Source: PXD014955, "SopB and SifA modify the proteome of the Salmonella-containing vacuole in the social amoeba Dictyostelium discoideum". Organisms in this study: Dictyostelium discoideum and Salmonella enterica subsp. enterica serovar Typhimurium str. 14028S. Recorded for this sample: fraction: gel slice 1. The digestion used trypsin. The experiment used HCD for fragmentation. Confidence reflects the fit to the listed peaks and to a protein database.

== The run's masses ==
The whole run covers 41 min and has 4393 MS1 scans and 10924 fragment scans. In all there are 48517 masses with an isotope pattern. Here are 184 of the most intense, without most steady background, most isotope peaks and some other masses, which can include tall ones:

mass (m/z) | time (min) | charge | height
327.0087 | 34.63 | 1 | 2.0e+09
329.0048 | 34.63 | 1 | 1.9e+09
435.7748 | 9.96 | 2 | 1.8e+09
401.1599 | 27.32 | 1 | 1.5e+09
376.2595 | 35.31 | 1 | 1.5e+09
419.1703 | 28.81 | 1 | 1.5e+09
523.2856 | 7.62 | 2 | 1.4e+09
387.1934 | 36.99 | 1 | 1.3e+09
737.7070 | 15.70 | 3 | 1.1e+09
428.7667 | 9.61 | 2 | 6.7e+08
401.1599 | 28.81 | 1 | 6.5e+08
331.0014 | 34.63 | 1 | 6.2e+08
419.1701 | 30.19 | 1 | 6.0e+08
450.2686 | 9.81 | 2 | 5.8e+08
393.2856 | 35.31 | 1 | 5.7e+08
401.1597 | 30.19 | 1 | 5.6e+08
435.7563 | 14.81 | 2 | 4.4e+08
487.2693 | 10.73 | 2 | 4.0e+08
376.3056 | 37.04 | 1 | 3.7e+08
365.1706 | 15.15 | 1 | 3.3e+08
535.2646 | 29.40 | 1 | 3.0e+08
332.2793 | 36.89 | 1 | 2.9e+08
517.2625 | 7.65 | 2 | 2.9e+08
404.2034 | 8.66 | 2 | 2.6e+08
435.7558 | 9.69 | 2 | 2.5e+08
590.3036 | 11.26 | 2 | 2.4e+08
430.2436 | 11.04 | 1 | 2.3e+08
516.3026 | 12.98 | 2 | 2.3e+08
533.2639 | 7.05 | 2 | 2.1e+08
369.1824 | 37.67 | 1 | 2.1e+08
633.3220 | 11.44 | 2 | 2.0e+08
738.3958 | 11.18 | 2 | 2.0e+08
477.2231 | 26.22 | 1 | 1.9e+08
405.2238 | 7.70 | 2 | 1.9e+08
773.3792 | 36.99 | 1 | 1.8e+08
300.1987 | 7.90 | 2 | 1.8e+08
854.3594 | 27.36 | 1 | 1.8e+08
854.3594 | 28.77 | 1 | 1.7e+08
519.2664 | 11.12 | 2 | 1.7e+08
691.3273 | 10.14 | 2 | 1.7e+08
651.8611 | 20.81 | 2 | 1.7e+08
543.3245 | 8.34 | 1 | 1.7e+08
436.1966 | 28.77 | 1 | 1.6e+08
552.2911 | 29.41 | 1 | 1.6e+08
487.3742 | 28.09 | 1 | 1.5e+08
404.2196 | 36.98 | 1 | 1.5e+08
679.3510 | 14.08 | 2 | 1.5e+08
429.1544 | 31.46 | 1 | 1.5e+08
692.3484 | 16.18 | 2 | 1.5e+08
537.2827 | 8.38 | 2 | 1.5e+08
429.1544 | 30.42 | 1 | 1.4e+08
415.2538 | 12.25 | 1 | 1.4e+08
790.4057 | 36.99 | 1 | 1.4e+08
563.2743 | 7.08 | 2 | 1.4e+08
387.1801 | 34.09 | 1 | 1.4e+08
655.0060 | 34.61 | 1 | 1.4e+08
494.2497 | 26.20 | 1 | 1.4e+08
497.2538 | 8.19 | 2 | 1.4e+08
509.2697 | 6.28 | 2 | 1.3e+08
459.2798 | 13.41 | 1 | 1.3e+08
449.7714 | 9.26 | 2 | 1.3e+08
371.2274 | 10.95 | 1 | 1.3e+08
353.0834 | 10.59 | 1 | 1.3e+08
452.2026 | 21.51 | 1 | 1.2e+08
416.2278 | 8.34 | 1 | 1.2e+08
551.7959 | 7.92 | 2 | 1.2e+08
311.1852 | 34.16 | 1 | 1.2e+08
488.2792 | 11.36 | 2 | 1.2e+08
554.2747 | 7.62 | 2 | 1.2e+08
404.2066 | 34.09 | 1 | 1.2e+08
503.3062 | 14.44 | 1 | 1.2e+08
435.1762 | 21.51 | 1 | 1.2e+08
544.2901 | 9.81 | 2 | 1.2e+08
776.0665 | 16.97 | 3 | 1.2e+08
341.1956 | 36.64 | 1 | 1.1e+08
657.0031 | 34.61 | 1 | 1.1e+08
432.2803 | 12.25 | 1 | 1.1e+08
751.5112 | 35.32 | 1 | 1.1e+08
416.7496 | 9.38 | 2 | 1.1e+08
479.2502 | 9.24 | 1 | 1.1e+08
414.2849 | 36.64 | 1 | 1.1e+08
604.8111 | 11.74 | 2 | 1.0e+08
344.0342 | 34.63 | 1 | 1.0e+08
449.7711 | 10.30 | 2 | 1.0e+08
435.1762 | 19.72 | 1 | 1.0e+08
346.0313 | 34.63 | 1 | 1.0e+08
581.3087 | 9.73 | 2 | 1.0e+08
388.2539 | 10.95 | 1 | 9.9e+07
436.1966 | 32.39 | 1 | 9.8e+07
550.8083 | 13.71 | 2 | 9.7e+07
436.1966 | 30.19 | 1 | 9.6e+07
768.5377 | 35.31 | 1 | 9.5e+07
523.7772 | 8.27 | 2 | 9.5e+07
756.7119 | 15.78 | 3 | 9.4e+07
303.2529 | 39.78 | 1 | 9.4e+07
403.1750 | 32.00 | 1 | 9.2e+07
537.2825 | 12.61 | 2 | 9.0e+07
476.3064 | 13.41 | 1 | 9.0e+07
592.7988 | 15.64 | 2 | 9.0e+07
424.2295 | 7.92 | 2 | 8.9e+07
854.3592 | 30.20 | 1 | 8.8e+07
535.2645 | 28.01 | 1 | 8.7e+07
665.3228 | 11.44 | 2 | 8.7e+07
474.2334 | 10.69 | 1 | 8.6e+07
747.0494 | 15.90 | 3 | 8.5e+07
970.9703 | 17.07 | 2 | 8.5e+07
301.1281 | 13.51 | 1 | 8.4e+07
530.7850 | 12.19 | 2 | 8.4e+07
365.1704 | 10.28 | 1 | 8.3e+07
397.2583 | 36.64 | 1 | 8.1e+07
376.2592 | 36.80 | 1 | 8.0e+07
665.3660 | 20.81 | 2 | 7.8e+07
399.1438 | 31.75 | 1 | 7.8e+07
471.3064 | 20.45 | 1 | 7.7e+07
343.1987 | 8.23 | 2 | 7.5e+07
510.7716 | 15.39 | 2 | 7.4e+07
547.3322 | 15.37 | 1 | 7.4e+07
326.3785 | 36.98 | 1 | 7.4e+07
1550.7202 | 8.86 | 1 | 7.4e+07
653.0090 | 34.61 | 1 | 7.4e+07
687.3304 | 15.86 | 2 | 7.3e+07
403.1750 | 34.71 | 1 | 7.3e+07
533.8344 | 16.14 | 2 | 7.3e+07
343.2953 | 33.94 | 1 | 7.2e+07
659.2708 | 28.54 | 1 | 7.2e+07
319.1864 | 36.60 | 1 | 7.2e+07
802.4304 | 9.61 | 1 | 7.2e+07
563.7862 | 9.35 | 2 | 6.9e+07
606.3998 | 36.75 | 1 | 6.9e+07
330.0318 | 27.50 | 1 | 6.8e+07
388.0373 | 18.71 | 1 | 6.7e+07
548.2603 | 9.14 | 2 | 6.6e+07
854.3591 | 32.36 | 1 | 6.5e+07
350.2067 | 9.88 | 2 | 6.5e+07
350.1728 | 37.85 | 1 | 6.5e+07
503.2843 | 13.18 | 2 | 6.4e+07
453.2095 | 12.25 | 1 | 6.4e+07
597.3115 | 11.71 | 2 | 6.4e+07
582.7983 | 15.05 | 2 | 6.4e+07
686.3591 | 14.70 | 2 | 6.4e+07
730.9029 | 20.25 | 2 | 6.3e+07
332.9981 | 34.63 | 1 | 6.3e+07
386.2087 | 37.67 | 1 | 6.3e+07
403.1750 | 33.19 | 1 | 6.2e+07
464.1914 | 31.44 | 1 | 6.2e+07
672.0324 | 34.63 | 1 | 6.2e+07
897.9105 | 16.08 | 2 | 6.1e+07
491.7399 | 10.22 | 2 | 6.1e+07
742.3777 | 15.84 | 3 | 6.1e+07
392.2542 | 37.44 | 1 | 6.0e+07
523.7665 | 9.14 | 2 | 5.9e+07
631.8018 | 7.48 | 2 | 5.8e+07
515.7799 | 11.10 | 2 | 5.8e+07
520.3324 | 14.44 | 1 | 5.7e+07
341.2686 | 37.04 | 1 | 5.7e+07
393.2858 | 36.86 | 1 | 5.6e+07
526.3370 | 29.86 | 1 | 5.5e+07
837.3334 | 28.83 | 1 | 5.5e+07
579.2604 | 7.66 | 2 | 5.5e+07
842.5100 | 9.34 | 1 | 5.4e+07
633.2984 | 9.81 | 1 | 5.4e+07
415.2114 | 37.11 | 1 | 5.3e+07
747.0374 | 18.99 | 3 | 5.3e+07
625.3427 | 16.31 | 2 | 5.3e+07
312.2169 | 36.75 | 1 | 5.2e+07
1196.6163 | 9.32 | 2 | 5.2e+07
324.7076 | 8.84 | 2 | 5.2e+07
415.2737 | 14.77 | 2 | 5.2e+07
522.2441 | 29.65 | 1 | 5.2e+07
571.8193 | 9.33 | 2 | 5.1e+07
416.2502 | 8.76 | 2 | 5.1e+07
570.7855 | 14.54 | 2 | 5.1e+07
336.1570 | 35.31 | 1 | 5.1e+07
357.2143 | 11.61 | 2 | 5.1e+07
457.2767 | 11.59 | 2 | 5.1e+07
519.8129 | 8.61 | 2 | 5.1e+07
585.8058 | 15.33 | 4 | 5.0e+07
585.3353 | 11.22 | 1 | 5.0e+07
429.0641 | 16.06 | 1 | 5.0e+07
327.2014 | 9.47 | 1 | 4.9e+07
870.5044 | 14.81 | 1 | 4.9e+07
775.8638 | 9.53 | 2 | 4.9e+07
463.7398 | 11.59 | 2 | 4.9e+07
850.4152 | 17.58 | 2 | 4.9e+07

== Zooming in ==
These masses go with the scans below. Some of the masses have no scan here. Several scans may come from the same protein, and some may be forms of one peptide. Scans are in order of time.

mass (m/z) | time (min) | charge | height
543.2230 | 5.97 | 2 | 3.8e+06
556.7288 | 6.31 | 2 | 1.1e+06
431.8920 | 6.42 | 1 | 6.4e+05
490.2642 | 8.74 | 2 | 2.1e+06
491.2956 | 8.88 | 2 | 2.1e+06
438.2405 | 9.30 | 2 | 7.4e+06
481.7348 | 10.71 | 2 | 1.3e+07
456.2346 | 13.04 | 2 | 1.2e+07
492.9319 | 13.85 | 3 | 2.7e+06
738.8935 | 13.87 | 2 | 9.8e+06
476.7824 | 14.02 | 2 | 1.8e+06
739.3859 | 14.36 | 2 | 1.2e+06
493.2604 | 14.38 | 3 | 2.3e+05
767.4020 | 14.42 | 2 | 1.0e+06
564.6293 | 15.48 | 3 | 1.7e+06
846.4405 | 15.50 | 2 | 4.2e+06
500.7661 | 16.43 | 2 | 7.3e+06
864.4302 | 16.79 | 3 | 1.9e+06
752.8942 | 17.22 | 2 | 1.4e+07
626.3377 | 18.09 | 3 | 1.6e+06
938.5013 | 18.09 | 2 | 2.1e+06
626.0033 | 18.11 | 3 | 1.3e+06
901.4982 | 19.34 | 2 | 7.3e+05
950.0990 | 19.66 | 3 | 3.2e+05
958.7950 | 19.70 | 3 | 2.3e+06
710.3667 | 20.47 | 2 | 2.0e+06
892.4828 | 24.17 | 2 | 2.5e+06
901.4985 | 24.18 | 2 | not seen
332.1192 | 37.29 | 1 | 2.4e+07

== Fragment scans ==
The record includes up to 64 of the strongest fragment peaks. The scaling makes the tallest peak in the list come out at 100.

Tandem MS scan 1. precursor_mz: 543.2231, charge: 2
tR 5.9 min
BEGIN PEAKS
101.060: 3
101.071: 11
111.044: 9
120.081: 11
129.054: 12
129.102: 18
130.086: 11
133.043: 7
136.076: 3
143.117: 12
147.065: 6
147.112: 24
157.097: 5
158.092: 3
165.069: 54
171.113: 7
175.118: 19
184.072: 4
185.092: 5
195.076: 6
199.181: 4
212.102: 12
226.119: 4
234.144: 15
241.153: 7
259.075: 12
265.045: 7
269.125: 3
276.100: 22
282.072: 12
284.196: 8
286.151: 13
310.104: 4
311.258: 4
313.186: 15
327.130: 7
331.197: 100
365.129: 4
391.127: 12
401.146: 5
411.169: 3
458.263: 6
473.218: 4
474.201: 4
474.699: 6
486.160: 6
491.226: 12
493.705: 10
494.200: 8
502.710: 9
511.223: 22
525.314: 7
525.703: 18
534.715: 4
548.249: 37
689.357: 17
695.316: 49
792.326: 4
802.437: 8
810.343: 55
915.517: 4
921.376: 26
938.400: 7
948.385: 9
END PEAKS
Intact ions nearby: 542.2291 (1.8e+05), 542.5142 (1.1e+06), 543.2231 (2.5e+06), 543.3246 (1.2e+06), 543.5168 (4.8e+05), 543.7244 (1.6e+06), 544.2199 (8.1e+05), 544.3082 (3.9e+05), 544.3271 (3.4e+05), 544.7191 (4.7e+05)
Possible identities:
* M[+15.9949]QDFGC[+57.0215]PSK | near certain, 99%
Annotation: y1 147.112, y2 234.144, y3 331.197, y4 491.226, y5 548.249, y6 695.316, y7 810.343, y8 938.400, b2 276.100, b3 391.127, y1-18 129.102, y1-17 130.086, y3-18 313.186, y4-18 473.218, y4-17 474.201, y7-18 792.326, y8-17 921.376, b2-64 212.102, b2-17 259.075, b3-64 327.130, precursor-64^2 511.223, PS-28 internal 157.097, PS internal 185.092, FGC[+57.0215] internal 365.129, imm(Q) 101.071, imm(F) 120.081, imm(C(cam)) 133.043

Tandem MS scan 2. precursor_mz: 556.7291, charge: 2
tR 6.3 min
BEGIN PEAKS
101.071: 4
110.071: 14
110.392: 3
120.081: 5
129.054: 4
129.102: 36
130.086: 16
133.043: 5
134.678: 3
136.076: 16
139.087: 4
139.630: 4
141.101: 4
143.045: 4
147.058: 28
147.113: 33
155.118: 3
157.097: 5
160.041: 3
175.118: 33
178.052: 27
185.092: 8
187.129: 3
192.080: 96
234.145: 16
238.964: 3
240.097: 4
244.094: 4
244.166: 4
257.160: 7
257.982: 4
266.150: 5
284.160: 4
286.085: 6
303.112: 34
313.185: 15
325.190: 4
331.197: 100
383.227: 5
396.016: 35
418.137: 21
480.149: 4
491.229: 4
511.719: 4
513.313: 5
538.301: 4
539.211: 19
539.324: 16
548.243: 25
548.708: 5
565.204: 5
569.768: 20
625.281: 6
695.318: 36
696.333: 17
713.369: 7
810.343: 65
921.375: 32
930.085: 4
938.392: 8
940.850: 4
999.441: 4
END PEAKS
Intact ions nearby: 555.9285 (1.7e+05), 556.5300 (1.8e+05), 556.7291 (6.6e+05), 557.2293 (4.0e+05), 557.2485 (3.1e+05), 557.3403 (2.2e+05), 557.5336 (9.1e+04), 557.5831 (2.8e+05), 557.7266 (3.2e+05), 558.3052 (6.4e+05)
Compared with scan 1, the neutral mass is about 27.01 Da heavier. Shared peaks include scan 1's y1, y2, y3, y4, y5, y6, y7 and y8. Shifted by that mass: that scan's b2 to 303.112, b3 to 418.137.
Possible identities:
* [+43.0058]-MQDFGC[+57.0215]PSK | very likely, 85%
Annotation: y1 147.113, y2 234.145, y3 331.197, y4 491.229, y5 548.243, y6 695.318, y7 810.343, y8 938.392, b2 303.112, b3 418.137, b4 565.204, y1-18 129.102, y1-17 130.086, y3-18 313.185, y8-17 921.375, b2-17 286.085, a1 147.058, PS-28 internal 157.097, PS internal 185.092, QD internal 244.094, imm(Q) 101.071, imm(F) 120.081, imm(C(cam)) 133.043

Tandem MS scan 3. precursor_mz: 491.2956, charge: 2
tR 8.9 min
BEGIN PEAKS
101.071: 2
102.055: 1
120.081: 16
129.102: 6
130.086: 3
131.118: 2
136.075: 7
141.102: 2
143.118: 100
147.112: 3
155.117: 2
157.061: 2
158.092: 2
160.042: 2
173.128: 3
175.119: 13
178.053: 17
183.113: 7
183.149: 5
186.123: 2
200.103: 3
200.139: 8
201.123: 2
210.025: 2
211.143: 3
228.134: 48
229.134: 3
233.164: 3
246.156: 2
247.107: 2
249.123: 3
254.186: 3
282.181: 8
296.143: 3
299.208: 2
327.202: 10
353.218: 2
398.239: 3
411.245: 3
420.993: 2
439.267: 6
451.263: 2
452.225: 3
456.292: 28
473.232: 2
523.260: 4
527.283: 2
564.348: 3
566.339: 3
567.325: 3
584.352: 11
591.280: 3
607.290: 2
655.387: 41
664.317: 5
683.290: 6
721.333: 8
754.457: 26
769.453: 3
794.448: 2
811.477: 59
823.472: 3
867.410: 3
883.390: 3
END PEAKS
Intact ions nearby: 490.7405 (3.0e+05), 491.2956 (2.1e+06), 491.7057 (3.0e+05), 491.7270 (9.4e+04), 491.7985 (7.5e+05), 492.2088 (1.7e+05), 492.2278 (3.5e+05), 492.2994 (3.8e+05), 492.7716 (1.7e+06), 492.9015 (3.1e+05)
Possible identities:
* [+57.0215]-IGVAQPIAR | very likely, 85%
Annotation: y1 175.119, y2 246.156, y4 456.292, y5 584.352, y6 655.387, y7 754.457, y8 811.477, b2 228.134, b3 327.202, b4 398.239, y1-17 158.092, y4-17 439.267, y5-17 567.325, y8-17 794.448, a1 143.118, a2 200.139, a3 299.208, PI-28 internal 183.149, AQ internal 200.103, PI internal 211.143, PIA internal 282.181, imm(Q) 101.071

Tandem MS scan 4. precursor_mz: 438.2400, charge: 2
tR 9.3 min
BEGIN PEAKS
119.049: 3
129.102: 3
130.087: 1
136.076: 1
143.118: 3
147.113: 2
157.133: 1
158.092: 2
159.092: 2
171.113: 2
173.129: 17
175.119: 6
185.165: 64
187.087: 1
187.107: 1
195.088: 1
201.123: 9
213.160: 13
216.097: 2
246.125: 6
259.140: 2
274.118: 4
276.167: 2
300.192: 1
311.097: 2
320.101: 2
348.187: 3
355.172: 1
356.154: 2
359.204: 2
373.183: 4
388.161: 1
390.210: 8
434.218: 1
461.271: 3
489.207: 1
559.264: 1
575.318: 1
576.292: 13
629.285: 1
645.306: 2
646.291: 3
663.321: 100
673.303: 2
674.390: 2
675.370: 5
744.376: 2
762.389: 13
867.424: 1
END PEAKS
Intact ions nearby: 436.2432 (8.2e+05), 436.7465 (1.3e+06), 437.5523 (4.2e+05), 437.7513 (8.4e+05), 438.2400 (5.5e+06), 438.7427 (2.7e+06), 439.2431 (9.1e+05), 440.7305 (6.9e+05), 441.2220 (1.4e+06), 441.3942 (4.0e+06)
Possible identities:
* LVSWNTR | near certain, 99%
Annotation: y1 175.119, y2 276.167, y3 390.210, y4 576.292, y5 663.321, y6 762.389, b2 213.160, b3 300.192, y1-17 158.092, y2-17 259.140, y3-17 373.183, y4-17 559.264, y5-18 645.306, y5-17 646.291, y6-18 744.376, a2 185.165, VS internal 187.107, NT internal 216.097, SW-28 internal 246.125, SW internal 274.118, SWN internal 388.161, SWNT internal 489.207, imm(W) 159.092

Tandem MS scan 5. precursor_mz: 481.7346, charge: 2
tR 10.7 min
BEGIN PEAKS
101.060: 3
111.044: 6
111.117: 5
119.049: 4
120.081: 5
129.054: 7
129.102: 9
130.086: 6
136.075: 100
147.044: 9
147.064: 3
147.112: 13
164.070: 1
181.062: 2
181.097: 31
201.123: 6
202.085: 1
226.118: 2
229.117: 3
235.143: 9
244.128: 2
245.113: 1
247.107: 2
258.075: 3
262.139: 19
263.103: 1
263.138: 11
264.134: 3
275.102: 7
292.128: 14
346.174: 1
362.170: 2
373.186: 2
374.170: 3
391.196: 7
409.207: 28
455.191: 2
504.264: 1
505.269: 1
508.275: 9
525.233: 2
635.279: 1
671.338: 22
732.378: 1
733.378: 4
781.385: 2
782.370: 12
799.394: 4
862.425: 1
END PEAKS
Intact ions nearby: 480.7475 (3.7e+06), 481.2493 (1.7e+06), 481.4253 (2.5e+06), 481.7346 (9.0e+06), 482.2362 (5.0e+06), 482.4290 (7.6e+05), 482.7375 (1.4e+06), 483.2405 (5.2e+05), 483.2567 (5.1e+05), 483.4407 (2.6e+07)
Possible identities:
* YQYVFDK | near certain, 99%
Annotation: y1 147.112, y2 262.139, y3 409.207, y4 508.275, y5 671.338, y6 799.394, b2 292.128, b3 455.191, y1-18 129.102, y1-17 130.086, y2-18 244.128, y2-17 245.113, y3-18 391.196, y6-18 781.385, y6-17 782.370, b2-17 275.102, a2 264.134, YV-28 internal 235.143, FD internal 263.103, YV internal 263.138, VFD internal 362.170, YVFD internal 525.233, imm(F) 120.081, imm(Y) 136.075

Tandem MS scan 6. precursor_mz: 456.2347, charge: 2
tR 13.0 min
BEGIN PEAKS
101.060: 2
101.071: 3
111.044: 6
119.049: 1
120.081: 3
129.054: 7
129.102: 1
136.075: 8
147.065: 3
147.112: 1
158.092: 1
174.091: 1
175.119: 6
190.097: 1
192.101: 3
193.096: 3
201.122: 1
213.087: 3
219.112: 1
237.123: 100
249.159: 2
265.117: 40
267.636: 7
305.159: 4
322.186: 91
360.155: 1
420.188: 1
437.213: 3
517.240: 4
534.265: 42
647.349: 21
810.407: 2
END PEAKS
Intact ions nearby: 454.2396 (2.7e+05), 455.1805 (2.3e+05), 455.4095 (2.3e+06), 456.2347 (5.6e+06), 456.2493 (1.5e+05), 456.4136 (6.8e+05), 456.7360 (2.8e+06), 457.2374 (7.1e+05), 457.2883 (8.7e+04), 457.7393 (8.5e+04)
Possible identities:
* TYIPDFR | near certain, 99%
Annotation: y1 175.119, y2 322.186, y3 437.213, y4 534.265, y4^2 267.636, y5 647.349, y6 810.407, b2 265.117, y1-17 158.092, y2-17 305.159, y3-17 420.188, y4-17 517.240, a2 237.123, PD internal 213.087, PDF internal 360.155, imm(F) 120.081, imm(Y) 136.075

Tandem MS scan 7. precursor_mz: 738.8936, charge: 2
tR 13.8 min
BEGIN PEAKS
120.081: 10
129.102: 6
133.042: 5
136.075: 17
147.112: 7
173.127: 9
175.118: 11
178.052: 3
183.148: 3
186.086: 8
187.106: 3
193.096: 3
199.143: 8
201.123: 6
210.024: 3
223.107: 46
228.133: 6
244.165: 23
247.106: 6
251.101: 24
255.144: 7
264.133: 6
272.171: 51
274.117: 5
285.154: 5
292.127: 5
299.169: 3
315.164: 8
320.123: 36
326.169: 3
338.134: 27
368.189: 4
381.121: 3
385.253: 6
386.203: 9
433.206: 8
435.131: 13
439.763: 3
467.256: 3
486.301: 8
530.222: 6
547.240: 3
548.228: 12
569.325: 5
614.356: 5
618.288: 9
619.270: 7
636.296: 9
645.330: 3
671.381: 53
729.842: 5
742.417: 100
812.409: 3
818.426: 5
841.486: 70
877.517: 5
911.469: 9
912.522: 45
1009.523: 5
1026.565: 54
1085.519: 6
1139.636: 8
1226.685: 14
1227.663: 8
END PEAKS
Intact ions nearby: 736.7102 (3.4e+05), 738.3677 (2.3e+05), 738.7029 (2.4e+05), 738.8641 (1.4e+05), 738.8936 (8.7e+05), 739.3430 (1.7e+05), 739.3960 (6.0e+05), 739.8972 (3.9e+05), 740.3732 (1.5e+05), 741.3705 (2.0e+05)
Possible identities:
* SYSLNAVAGQTIPR | near certain, 99%
Annotation: y1 175.118, y2 272.171, y3 385.253, y4 486.301, y5 614.356, y6 671.381, y7 742.417, y8 841.486, y9 912.522, y10 1026.565, y12 1226.685, b2 251.101, b3 338.134, b6 636.296, y2-17 255.144, b3-18 320.123, b4-18 433.206, b5-17 548.228, b6-18 618.288, b6-17 619.270, a2 223.107, SL-28 internal 173.127, NA internal 186.086, SL internal 201.123, LN internal 228.133, NAV internal 285.154, LNA internal 299.169, SLN internal 315.164, SLNA internal 386.203, imm(Y) 136.075

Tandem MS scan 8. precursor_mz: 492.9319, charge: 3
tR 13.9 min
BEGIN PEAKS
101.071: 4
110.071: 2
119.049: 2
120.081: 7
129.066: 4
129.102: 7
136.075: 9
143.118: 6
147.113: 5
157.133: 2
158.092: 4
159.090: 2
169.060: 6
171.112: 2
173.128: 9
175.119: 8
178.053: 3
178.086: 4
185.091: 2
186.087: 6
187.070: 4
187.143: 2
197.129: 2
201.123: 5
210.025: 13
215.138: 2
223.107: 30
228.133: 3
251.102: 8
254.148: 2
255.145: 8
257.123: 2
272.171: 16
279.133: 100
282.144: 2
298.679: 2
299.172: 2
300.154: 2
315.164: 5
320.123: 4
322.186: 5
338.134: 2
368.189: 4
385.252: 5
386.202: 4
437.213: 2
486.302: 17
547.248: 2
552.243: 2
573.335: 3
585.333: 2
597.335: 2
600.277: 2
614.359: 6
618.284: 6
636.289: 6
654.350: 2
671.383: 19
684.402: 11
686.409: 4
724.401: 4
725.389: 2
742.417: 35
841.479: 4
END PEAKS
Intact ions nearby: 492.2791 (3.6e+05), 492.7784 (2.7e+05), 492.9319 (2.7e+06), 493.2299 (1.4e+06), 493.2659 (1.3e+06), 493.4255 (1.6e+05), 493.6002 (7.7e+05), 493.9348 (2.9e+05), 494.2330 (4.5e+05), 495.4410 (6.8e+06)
Same neutral mass as scan 7, in a different charge state and at about the same time. Recurring here: that scan's y1, y2, y3, y4, y5, y6, y7 and y8.
Possible identities:
* SYSLNAVAGQTIPR | near certain, 99%
Annotation: y1 175.119, y2 272.171, y3 385.252, y4 486.302, y5 614.359, y6 671.383, y7 742.417, y8 841.479, b2 251.102, b3 338.134, b6 636.289, y1-17 158.092, y2-17 255.145, y5-17 597.335, y5-18^2 298.679, y5-17^2 299.172, y6-17 654.350, y7-18 724.401, y7-17 725.389, b3-18 320.123, b5-18 547.248, b6-18 618.284, a2 223.107, AG internal 129.066, AV-28 internal 143.118, AV internal 171.112, SL-28 internal 173.128, NA internal 186.087, TI-28 internal 187.143, TI-18 internal 197.129, SL internal 201.123, TI internal 215.138, LN internal 228.133, AGQ internal 257.123, SLN internal 315.164, SLNA internal 386.202, imm(Q) 101.071, imm(Y) 136.075

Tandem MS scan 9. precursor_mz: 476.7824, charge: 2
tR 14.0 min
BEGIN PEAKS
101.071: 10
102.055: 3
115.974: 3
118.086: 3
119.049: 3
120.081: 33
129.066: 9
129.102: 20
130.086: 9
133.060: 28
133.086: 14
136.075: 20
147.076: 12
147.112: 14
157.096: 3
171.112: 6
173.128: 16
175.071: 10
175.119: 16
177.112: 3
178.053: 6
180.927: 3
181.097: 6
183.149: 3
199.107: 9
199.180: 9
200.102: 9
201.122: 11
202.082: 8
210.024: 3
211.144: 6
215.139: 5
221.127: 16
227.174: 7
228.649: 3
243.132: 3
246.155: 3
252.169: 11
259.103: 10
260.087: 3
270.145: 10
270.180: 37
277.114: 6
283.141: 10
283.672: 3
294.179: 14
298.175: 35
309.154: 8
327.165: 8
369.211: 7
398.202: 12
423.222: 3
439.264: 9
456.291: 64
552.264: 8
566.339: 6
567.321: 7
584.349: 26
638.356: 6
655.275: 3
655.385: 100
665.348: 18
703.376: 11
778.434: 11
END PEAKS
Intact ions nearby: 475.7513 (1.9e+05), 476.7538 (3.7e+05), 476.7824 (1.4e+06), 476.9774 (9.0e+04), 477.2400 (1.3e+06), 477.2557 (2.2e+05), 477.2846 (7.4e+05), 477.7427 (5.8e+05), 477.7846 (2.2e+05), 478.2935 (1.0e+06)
Relative to scan 3, the neutral mass is about 29.03 Da lighter. Recurring here: scan 3's y1, y2, y4, y5 and y6. Moved by the same mass: scan 3's b2 to 199.107, b3 to 298.175, b4 to 369.211.
Possible identities:
* [+27.9949]-IGVAQPIAR | very likely, 90%
Annotation: y1 175.119, y2 246.155, y4 456.291, y4^2 228.649, y5 584.349, y6 655.385, b2 199.107, b3 298.175, b4 369.211, y4-17 439.264, y5-17 567.321, y6-17 638.356, b2-18 181.097, a2 171.112, a3 270.180, GV-28 internal 129.102, GV internal 157.096, PI-28 internal 183.149, AQ internal 200.102, PI internal 211.144, imm(Q) 101.071

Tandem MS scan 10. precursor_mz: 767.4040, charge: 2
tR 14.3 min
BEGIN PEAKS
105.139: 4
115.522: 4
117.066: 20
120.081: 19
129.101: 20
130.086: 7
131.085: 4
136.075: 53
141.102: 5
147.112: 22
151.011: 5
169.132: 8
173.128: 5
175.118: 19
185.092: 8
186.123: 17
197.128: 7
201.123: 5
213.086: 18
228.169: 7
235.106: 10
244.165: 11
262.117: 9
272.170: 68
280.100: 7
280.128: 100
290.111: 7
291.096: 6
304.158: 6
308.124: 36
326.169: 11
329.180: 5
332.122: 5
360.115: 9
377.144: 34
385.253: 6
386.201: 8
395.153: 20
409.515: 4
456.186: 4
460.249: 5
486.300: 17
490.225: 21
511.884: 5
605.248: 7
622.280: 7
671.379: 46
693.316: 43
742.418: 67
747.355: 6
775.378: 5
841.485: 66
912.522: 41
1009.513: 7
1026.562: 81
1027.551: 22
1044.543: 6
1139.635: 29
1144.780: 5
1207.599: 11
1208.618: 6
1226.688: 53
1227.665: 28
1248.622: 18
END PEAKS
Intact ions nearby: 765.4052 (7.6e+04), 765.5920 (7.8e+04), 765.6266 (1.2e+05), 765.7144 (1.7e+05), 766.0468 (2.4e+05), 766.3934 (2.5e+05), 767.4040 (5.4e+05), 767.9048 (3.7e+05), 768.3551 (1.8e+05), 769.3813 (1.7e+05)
Compared with scan 8, this peptide measures about 57.02 Da heavier. Shared peaks include scan 8's y1, y2, y3, y4, y6, y7 and y8. Moved by the same mass: scan 8's b2 to 308.124, b3 to 395.153, b6 to 693.316.
Possible identities:
* [+57.0215]-SYSLNAVAGQTIPR | likely, 65%
Annotation: y1 175.118, y2 272.170, y3 385.253, y4 486.300, y6 671.379, y7 742.418, y8 841.485, y9 912.522, y10 1026.562, y12 1226.688, b2 308.124, b3 395.153, b5 622.280, b6 693.316, b2-18 290.111, b3-18 377.144, b4-18 490.225, b5-17 605.248, a1 117.066, a2 280.128, SL-28 internal 173.128, SL internal 201.123, SLNA internal 386.201, imm(Y) 136.075

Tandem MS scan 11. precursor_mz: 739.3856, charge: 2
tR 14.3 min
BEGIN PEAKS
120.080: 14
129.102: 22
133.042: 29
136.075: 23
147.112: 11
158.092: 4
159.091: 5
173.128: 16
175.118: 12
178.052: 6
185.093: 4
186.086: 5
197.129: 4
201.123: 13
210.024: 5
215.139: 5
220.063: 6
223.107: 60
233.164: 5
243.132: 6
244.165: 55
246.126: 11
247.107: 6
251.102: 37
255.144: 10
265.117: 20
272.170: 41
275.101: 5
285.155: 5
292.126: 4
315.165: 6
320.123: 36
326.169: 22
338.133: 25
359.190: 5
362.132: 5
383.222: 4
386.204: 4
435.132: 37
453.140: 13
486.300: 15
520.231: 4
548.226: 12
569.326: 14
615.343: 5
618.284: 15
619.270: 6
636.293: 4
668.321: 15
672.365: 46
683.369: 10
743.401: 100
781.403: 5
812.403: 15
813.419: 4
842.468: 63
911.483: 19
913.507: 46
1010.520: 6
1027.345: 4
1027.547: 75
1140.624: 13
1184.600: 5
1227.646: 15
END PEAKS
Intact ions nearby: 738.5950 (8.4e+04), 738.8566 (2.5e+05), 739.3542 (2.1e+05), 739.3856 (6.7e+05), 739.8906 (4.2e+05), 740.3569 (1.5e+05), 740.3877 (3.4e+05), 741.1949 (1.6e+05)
Against scan 8, this peptide measures about 0.98 Da heavier. Shared peaks include that scan's b2, b3, b6, y1, y2 and y4. Moved by the same mass: that scan's y5 to 615.343, y6 to 672.365, y7 to 743.401, y8 to 842.468.
Possible identities:
* SYSLNAVAGQ[+0.9840]TIPR | near certain, 99%
Annotation: y1 175.118, y2 272.170, y4 486.300, y5 615.343, y6 672.365, y7 743.401, y8 842.468, y9 913.507, y10 1027.547, y11 1140.624, b2 251.102, b3 338.133, b6 636.293, y1-17 158.092, y2-17 255.144, y10-17 1010.520, b3-18 320.123, b6-18 618.284, b6-17 619.270, a2 223.107, SL-28 internal 173.128, NA internal 186.086, TI-18 internal 197.129, SL internal 201.123, TI internal 215.139, NAV internal 285.155, SLN internal 315.165, SLNA internal 386.204, imm(Y) 136.075

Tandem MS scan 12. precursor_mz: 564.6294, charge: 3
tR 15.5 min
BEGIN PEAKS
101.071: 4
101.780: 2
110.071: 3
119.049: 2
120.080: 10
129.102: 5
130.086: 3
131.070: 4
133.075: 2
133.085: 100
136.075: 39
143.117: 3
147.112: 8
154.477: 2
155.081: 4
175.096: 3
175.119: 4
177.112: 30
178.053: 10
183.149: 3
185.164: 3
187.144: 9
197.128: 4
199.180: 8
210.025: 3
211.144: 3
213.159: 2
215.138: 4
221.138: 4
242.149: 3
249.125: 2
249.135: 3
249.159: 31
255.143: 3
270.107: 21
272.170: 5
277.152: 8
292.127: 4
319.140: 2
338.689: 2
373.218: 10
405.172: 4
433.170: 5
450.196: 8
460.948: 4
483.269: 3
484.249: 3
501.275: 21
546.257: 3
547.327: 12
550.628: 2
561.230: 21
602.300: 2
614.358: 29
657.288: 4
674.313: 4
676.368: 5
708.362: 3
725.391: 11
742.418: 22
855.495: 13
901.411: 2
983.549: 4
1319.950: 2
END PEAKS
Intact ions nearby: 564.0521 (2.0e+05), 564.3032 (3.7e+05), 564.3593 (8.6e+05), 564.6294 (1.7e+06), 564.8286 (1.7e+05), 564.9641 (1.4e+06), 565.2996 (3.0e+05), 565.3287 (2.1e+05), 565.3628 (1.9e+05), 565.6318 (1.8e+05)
Possible identities:
* IYPGDYQIQIQTPR | near certain, 99%
Annotation: y1 175.119, y2 272.170, y3 373.218, y4 501.275, y5 614.358, y6 742.418, y7 855.495, y8 983.549, y12^2 708.362, b2 277.152, b5 546.257, y2-17 255.143, y4-18 483.269, y4-17 484.249, y6-17 725.391, a2 249.159, PGD internal 270.107, YPGD internal 433.170, PGDYQ internal 561.230, PGDYQI internal 674.313, imm(Q) 101.071, imm(Y) 136.075

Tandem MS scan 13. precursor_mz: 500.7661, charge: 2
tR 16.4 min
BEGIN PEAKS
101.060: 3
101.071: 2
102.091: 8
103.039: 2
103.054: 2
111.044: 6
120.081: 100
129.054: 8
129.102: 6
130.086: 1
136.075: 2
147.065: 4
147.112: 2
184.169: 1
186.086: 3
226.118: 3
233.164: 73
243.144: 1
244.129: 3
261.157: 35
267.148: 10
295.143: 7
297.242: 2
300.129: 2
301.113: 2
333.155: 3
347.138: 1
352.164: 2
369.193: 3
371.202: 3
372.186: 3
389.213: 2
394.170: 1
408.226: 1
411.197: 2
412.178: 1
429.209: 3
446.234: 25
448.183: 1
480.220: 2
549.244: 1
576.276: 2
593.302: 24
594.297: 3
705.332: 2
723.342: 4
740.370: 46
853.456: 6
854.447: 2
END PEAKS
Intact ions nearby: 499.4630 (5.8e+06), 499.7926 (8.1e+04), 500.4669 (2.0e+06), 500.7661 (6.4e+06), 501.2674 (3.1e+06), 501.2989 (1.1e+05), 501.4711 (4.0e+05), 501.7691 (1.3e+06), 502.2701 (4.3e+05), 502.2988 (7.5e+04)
Possible identities:
* FLFFGQNK | near certain, 99%
Annotation: y1 147.112, y3 389.213, y4 446.234, y5 593.302, y7 853.456, b2 261.157, b3 408.226, b6 740.370, y1-18 129.102, y1-17 130.086, y2-18 243.144, y2-17 244.129, y3-18 371.202, y3-17 372.186, y4-17 429.209, y5-17 576.276, b6-17 723.342, a2 233.164, GQ internal 186.086, FF-28 internal 267.148, FF internal 295.143, GQN internal 300.129, FGQ internal 333.155, FFG internal 352.164, FFGQ internal 480.220, imm(Q) 101.071, imm(F) 120.081

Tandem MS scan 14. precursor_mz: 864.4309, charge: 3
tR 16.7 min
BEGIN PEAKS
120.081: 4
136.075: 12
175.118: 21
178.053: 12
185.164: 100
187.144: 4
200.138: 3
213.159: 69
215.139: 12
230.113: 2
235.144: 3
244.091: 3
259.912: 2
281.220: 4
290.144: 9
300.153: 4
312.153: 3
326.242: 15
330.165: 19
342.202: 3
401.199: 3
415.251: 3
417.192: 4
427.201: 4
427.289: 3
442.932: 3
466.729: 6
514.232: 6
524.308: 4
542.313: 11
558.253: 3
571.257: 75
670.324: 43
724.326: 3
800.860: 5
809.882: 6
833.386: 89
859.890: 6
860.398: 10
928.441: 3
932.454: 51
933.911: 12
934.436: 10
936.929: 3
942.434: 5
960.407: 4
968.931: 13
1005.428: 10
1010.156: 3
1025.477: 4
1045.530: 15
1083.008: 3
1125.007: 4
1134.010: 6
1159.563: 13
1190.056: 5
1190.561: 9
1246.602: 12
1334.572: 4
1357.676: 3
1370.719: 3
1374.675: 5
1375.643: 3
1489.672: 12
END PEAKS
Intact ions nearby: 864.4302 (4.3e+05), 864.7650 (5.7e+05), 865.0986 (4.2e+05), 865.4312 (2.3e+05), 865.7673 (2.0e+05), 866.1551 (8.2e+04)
Possible identities:
* LVLTDLAM[+15.9949]TQDQSNIVYVGSHDR | near certain, 99%
Annotation: y1 175.118, y2 290.144, y3 427.201, y4 514.232, y5 571.257, y6 670.324, y7 833.386, y7^2 417.192, y8 932.454, y8^2 466.729, y9 1045.530, y10 1159.563, y11 1246.602, y12 1374.675, y13 1489.672, y15^2 859.890, y17^2 968.931, y18^2 1025.477, y19^2 1083.008, y21^2 1190.056, b2 213.159, b3 326.242, b4 427.289, b5 542.313, y14-17^2 800.860, y20-17^2 1125.007, b5-18 524.308, a2 185.164, LT-28 internal 187.144, LT internal 215.139, TQ internal 230.113, QD internal 244.091, DLA internal 300.153, LTD-18 internal 312.153, LTD internal 330.165, TDLA internal 401.199, imm(Y) 136.075, y15^2+i 860.398, y21^2+i 1190.561

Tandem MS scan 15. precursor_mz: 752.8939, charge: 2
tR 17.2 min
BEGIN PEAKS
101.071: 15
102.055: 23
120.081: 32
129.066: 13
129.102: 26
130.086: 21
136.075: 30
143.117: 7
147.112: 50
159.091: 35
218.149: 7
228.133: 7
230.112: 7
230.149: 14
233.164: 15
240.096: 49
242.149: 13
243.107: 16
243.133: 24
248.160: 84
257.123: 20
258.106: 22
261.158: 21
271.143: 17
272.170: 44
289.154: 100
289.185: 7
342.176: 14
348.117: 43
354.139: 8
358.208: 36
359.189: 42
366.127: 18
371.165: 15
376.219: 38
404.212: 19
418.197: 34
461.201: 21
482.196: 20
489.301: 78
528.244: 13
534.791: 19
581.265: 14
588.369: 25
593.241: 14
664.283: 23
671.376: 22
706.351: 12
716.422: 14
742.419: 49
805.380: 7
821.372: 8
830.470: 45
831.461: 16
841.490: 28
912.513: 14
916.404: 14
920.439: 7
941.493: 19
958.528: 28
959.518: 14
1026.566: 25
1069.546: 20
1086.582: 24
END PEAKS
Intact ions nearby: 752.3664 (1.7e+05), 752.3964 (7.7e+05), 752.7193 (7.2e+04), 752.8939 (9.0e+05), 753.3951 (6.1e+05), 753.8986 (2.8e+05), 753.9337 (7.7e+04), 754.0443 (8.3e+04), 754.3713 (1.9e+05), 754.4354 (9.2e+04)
Against scan 8, this peptide measures about 28.00 Da heavier. Recurring here: that scan's y2, y6, y7 and y8. Moved by the same mass: that scan's b3 to 366.127, b6 to 664.283.
Possible identities:
* [+27.9949]-SYSLNAVAGQTIPR | likely, 75%
* S[+27.9949]YSLNAVAGQTIPR | long shot, 5%
* SYS[+27.9949]LNAVAGQTIPR | long shot, 5%
Annotation under the best match: y2 272.170, y6 671.376, y7 742.419, y8 841.490, y9 912.513, y10 1026.566, b3 366.127, b6 664.283, b3-18 348.117, b4-18 461.201, VAG internal 228.133, AVA internal 242.149, AGQ internal 257.123, imm(Q) 101.071, imm(Y) 136.075

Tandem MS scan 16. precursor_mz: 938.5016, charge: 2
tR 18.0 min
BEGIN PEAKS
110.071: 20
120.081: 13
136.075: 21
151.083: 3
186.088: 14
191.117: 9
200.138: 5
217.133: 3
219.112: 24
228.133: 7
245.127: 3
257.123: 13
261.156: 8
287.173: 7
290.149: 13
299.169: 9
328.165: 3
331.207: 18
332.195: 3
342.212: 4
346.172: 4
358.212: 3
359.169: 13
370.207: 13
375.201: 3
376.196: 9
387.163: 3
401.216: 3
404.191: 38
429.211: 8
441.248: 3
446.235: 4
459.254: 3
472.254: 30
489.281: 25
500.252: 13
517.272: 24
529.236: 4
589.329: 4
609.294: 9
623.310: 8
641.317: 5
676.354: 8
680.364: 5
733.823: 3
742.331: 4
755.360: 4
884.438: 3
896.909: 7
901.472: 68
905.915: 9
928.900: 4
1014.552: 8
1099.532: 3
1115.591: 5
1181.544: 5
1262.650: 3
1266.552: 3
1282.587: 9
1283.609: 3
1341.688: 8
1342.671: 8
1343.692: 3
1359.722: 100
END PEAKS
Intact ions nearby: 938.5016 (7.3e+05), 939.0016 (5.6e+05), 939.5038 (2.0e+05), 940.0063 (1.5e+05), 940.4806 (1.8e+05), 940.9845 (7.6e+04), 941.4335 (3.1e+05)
Possible identities:
* FAANIPFTLPQSNTINK | near certain, 99%
Annotation: y2 261.156, y5 589.329, y6 676.354, y8 901.472, y9 1014.552, y10 1115.591, y12 1359.722, y12^2 680.364, b2 219.112, b3 290.149, b4 404.191, b5 517.272, y8-17 884.438, b4-17 387.163, b5-17 500.252, a2 191.117, a4 376.196, a5 489.281, AN internal 186.088, NI-28 internal 200.138, PF-28 internal 217.133, NI internal 228.133, PF internal 245.127, AAN internal 257.123, ANI internal 299.169, PFT-18 internal 328.165, PFT internal 346.172, IPF internal 358.212, AANI internal 370.207, NIPF internal 472.254, imm(F) 120.081

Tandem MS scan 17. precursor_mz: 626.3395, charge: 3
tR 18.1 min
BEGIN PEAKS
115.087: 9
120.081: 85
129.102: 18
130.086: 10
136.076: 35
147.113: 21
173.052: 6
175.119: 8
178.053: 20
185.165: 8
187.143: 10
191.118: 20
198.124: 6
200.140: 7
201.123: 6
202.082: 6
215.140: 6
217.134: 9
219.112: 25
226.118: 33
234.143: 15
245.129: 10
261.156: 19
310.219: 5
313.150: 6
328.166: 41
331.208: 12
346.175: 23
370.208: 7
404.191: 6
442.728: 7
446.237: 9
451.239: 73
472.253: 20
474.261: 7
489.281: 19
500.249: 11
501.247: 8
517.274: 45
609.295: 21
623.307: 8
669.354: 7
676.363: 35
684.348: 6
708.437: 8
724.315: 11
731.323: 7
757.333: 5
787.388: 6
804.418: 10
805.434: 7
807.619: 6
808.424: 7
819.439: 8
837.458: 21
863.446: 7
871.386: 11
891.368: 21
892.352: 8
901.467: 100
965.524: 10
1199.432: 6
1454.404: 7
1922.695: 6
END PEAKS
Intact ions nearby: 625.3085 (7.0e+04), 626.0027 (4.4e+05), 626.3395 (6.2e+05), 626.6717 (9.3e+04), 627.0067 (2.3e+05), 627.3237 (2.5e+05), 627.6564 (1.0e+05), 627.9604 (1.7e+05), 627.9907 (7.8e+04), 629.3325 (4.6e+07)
Possible identities:
* FAANIPFTLPQSNTINK at M+1 | near certain, 99%
Annotation: y1 147.113, y2 261.156, y6 676.363, y7 804.418, y8 901.467, y8^2 451.239, b2 219.112, b4 404.191, b5 517.274, y1-18 129.102, y1-17 130.086, y7-17 787.388, y8-17^2 442.728, b5-17 500.249, a2 191.118, a5 489.281, TL-28 internal 187.143, PQ-28 internal 198.124, SN internal 202.082, TL internal 215.140, PF-28 internal 217.134, PQ internal 226.118, PF internal 245.129, PQS internal 313.150, PFT-18 internal 328.166, PFT internal 346.175, AANI internal 370.208, NIPF internal 472.253, imm(F) 120.081

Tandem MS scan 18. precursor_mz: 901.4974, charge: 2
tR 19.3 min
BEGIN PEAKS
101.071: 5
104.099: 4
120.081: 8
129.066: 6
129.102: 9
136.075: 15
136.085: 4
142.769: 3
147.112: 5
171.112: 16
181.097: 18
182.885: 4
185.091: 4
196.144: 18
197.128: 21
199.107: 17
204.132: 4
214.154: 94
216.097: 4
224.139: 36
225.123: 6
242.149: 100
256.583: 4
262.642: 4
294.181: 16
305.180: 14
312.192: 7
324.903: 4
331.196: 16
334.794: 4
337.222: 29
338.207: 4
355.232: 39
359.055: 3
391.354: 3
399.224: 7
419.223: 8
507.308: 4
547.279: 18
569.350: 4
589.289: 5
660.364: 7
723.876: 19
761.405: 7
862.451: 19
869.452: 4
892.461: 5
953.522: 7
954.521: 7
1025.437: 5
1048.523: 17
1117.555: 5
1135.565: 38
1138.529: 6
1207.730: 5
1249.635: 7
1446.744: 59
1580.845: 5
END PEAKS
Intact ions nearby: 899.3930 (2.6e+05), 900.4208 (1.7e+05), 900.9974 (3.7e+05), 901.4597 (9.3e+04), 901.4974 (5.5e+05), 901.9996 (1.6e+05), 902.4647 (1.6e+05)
Possible identities:
* QILPTISWTTLQNTGK at M+1 | near certain, 99%
Annotation: y1 147.112, y2 204.132, y3 305.180, y4 419.223, y5 547.279, y6 660.364, y7 761.405, y8 862.451, y9 1048.523, y10 1135.565, y13 1446.744, y13^2 723.876, b2 242.149, b3 355.232, y1-18 129.102, y10-18 1117.555, b2-18 224.139, b2-17 225.123, b3-18 337.222, b3-17 338.207, b14-17 1580.845, a1 101.071, a2 214.154, precursor-17^2 892.461, PT-28 internal 171.112, PT-18 internal 181.097, PT internal 199.107, NT internal 216.097, LPT-18 internal 294.181, LPT internal 312.192

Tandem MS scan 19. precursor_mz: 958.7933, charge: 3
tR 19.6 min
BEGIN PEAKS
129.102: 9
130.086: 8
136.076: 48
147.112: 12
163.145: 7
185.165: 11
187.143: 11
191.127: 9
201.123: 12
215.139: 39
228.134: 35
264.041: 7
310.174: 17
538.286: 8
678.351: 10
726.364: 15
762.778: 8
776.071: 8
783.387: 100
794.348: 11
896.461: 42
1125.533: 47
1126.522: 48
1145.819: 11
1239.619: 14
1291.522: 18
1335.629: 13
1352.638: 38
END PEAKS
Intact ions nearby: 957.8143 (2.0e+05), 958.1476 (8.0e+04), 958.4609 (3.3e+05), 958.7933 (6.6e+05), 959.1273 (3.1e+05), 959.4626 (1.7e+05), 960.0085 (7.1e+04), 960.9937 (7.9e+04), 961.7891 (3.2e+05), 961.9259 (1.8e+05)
Possible identities:
* LTYDSDVNQDGTVLNINDIGSTDLYK at M+1 | likely, 70%
* LTYDSDVNQDGTVLNIN[+0.9840]DIGSTDLYK | long shot, 15%
Annotation under the best match: y1 147.112, y2 310.174, y4 538.286, y6 726.364, y7 783.387, y8 896.461, y10 1125.533, b2 215.139, b7 794.348, y1-18 129.102, y1-17 130.086, y12-17 1335.629, a2 187.143, TV internal 201.123, LN internal 228.134, imm(Y) 136.076

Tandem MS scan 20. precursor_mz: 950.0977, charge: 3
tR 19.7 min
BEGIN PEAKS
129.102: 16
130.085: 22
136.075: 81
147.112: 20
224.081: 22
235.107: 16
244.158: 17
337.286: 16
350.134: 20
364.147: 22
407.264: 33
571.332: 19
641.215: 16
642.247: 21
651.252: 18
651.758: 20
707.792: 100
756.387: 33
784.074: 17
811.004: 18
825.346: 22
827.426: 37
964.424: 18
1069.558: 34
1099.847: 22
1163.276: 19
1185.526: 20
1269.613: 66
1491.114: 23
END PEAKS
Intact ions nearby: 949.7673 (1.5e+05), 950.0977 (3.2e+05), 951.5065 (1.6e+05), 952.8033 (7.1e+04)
Possible identities:
* AVAHTSDM[+15.9949]GGDENLYAELEAGEYFIK at M+2 | very likely, 90%
Annotation: y1 147.112, y3 407.264, y6 756.387, y7 827.426, y9 1069.558, y11 1269.613, b13^2 651.252, b14^2 707.792, y1-18 129.102, y1-17 130.085, b13-18^2 642.247, YA internal 235.107, GEY internal 350.134, YAE internal 364.147, imm(Y) 136.075, b13^2+i 651.758

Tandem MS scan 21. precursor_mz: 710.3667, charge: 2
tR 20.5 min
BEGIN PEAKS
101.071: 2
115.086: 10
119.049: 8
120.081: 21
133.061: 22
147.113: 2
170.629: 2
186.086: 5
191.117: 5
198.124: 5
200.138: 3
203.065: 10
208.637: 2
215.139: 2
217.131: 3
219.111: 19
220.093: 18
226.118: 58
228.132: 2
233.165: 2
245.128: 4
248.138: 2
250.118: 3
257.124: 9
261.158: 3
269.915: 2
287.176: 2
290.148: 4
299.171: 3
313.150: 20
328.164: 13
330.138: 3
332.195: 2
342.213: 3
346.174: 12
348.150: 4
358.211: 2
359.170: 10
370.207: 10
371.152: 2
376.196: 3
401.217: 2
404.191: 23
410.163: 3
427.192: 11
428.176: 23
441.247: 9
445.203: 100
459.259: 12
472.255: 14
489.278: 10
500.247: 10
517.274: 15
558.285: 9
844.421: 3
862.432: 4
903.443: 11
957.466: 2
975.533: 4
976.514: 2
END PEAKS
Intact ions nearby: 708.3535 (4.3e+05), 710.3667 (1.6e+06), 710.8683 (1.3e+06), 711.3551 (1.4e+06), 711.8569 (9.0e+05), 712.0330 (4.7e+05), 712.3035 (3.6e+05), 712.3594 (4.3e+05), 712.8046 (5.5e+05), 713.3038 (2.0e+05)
Relative to scan 16, the neutral mass is about 456.27 Da lighter. The peaks in common include scan 16's b2, b3, b4 and b5. Shifted by that mass: scan 16's y5 to 133.061 (y1 here), y8 to 445.203 (y4 here), y9 to 558.285 (y5 here), y12 to 903.443 (y8 here).
Possible identities:
* FAANIPFTLPQSN | near certain, 99%
Annotation: y1 133.061, y2 220.093, y3 348.150, y4 445.203, y5 558.285, y8 903.443, b2 219.111, b3 290.148, b4 404.191, b5 517.274, b8 862.432, b9 975.533, y2-17 203.065, y3-18 330.138, y4-18 427.192, y4-17 428.176, b5-17 500.247, b8-18 844.421, a2 191.117, a4 376.196, a5 489.278, AN internal 186.086, PQ-28 internal 198.124, NI-28 internal 200.138, TL internal 215.139, PF-28 internal 217.131, PQ internal 226.118, NI internal 228.132, PF internal 245.128, AAN internal 257.124, ANI internal 299.171, PQS internal 313.150, PFT-18 internal 328.164, PFT internal 346.174, IPF internal 358.211, AANI internal 370.207, IPFT internal 459.259, NIPF internal 472.255, imm(Q) 101.071, imm(F) 120.081

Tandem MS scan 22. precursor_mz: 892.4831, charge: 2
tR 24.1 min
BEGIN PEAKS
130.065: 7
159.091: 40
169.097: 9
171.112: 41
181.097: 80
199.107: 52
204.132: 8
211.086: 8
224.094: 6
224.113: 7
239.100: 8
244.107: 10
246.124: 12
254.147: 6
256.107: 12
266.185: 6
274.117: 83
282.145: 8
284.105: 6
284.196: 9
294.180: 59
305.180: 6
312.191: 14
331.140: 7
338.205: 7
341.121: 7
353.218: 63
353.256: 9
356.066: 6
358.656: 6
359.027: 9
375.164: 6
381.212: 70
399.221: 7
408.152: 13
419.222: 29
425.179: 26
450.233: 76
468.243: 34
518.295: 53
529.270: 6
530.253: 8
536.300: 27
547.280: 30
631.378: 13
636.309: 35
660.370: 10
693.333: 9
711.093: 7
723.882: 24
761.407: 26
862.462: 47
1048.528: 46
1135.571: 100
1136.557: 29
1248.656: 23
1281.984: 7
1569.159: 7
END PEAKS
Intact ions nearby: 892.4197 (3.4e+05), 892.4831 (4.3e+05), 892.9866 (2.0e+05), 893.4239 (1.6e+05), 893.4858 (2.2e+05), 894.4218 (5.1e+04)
Possible identities:
* [-17.0265]-QILPTISWTTLQNTGK | near certain, 99%
Annotation: y2 204.132, y3 305.180, y4 419.222, y5 547.280, y6 660.370, y7 761.407, y8 862.462, y9 1048.528, y10 1135.571, y11 1248.656, y13^2 723.882, b3 338.205, b5 536.300, y5-18 529.270, y5-17 530.253, b5-18 518.295, b6-18 631.378, LPT-18 internal 294.180, LPT internal 312.191, SWT internal 375.164, PTIS internal 399.221, imm(W) 159.091

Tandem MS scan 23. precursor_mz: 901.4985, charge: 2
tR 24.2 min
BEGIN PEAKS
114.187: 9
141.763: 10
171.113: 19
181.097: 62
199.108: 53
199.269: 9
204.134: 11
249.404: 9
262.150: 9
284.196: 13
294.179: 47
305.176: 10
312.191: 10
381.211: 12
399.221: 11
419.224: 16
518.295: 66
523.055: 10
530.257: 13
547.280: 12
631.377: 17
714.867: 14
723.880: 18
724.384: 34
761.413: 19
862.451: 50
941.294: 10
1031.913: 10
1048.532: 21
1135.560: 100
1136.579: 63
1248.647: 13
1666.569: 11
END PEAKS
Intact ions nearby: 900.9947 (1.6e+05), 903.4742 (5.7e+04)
Possible identities:
* QILPTISWTTLQNTGK at M+1 | near certain, 99%
Annotation: y2 204.134, y3 305.176, y4 419.224, y5 547.280, y7 761.413, y8 862.451, y9 1048.532, y10 1135.560, y11 1248.647, y13^2 723.880, y5-17 530.257, y13-18^2 714.867, LPT-18 internal 294.179, LPT internal 312.191, PTIS internal 399.221, y13^2+i 724.384

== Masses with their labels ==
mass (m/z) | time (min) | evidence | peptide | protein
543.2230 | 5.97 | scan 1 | M[+15.9949]QDFGC[+57.0215]PSK | EGF-like domain-containing protein (Q55E77)
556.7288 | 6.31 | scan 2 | [+43.0058]-MQDFGC[+57.0215]PSK | EGF-like domain-containing protein (Q55E77)
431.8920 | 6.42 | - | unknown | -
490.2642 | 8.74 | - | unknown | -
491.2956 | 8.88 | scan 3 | [+57.0215]-IGVAQPIAR | EGF-like domain-containing protein (Q55E77)
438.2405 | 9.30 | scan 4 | LVSWNTR | EGF-like domain-containing protein (Q55E77)
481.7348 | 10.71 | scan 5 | YQYVFDK | EGF-like domain-containing protein (Q55E77)
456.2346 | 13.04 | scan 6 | TYIPDFR | EGF-like domain-containing protein (Q55E77)
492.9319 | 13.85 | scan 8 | SYSLNAVAGQTIPR | EGF-like domain-containing protein (Q55E77)
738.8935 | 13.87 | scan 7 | SYSLNAVAGQTIPR | EGF-like domain-containing protein (Q55E77)
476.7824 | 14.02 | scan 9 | [+27.9949]-IGVAQPIAR | EGF-like domain-containing protein (Q55E77)
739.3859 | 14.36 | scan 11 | SYSLNAVAGQ[+0.9840]TIPR | EGF-like domain-containing protein (Q55E77)
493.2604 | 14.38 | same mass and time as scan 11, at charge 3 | SYSLNAVAGQ[+0.9840]TIPR | EGF-like domain-containing protein (Q55E77)
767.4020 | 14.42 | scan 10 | [+57.0215]-SYSLNAVAGQTIPR (uncertain) | EGF-like domain-containing protein (Q55E77), if the peptide is right
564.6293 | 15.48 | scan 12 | IYPGDYQIQIQTPR | EGF-like domain-containing protein (Q55E77)
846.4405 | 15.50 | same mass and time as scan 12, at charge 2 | IYPGDYQIQIQTPR | EGF-like domain-containing protein (Q55E77)
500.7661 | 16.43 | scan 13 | FLFFGQNK | EGF-like domain-containing protein (Q55E77)
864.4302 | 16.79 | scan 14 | LVLTDLAM[+15.9949]TQDQSNIVYVGSHDR | EGF-like domain-containing protein (Q55E77)
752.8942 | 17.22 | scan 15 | [+27.9949]-SYSLNAVAGQTIPR (site uncertain) | EGF-like domain-containing protein (Q55E77)
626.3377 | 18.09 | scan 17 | FAANIPFTLPQSNTINK at M+1 | EGF-like domain-containing protein (Q55E77)
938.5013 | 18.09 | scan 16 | FAANIPFTLPQSNTINK | EGF-like domain-containing protein (Q55E77)
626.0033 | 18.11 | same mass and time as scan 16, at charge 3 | FAANIPFTLPQSNTINK | EGF-like domain-containing protein (Q55E77)
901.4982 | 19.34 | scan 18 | QILPTISWTTLQNTGK at M+1 | EGF-like domain-containing protein (Q55E77)
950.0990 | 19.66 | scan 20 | AVAHTSDM[+15.9949]GGDENLYAELEAGEYFIK at M+2 | EGF-like domain-containing protein (Q55E77)
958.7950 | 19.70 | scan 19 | LTYDSDVNQDGTVLNINDIGSTDLYK at M+1 (uncertain) | EGF-like domain-containing protein (Q55E77)
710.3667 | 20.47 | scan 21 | FAANIPFTLPQSN | EGF-like domain-containing protein (Q55E77)
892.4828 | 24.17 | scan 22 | [-17.0265]-QILPTISWTTLQNTGK | EGF-like domain-containing protein (Q55E77)
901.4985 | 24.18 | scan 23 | QILPTISWTTLQNTGK at M+1 | EGF-like domain-containing protein (Q55E77)
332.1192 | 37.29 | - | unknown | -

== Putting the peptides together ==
- Scans 1, 2, 3, 4, 5, 6, 7, 8, 9, 11, 12, 13, 14, 15, 16, 17, 18, 19, 20, 21, 22 and 23: 14 peptides of EGF-like domain-containing protein (DDB_G0270488, Q55E77). These scans cover residues 131-164, 191-258, 410-416, 426-434, 510-530, 572-594, 603-616 and 724-730 of its 3534 residues. Scan 10 may belong here too.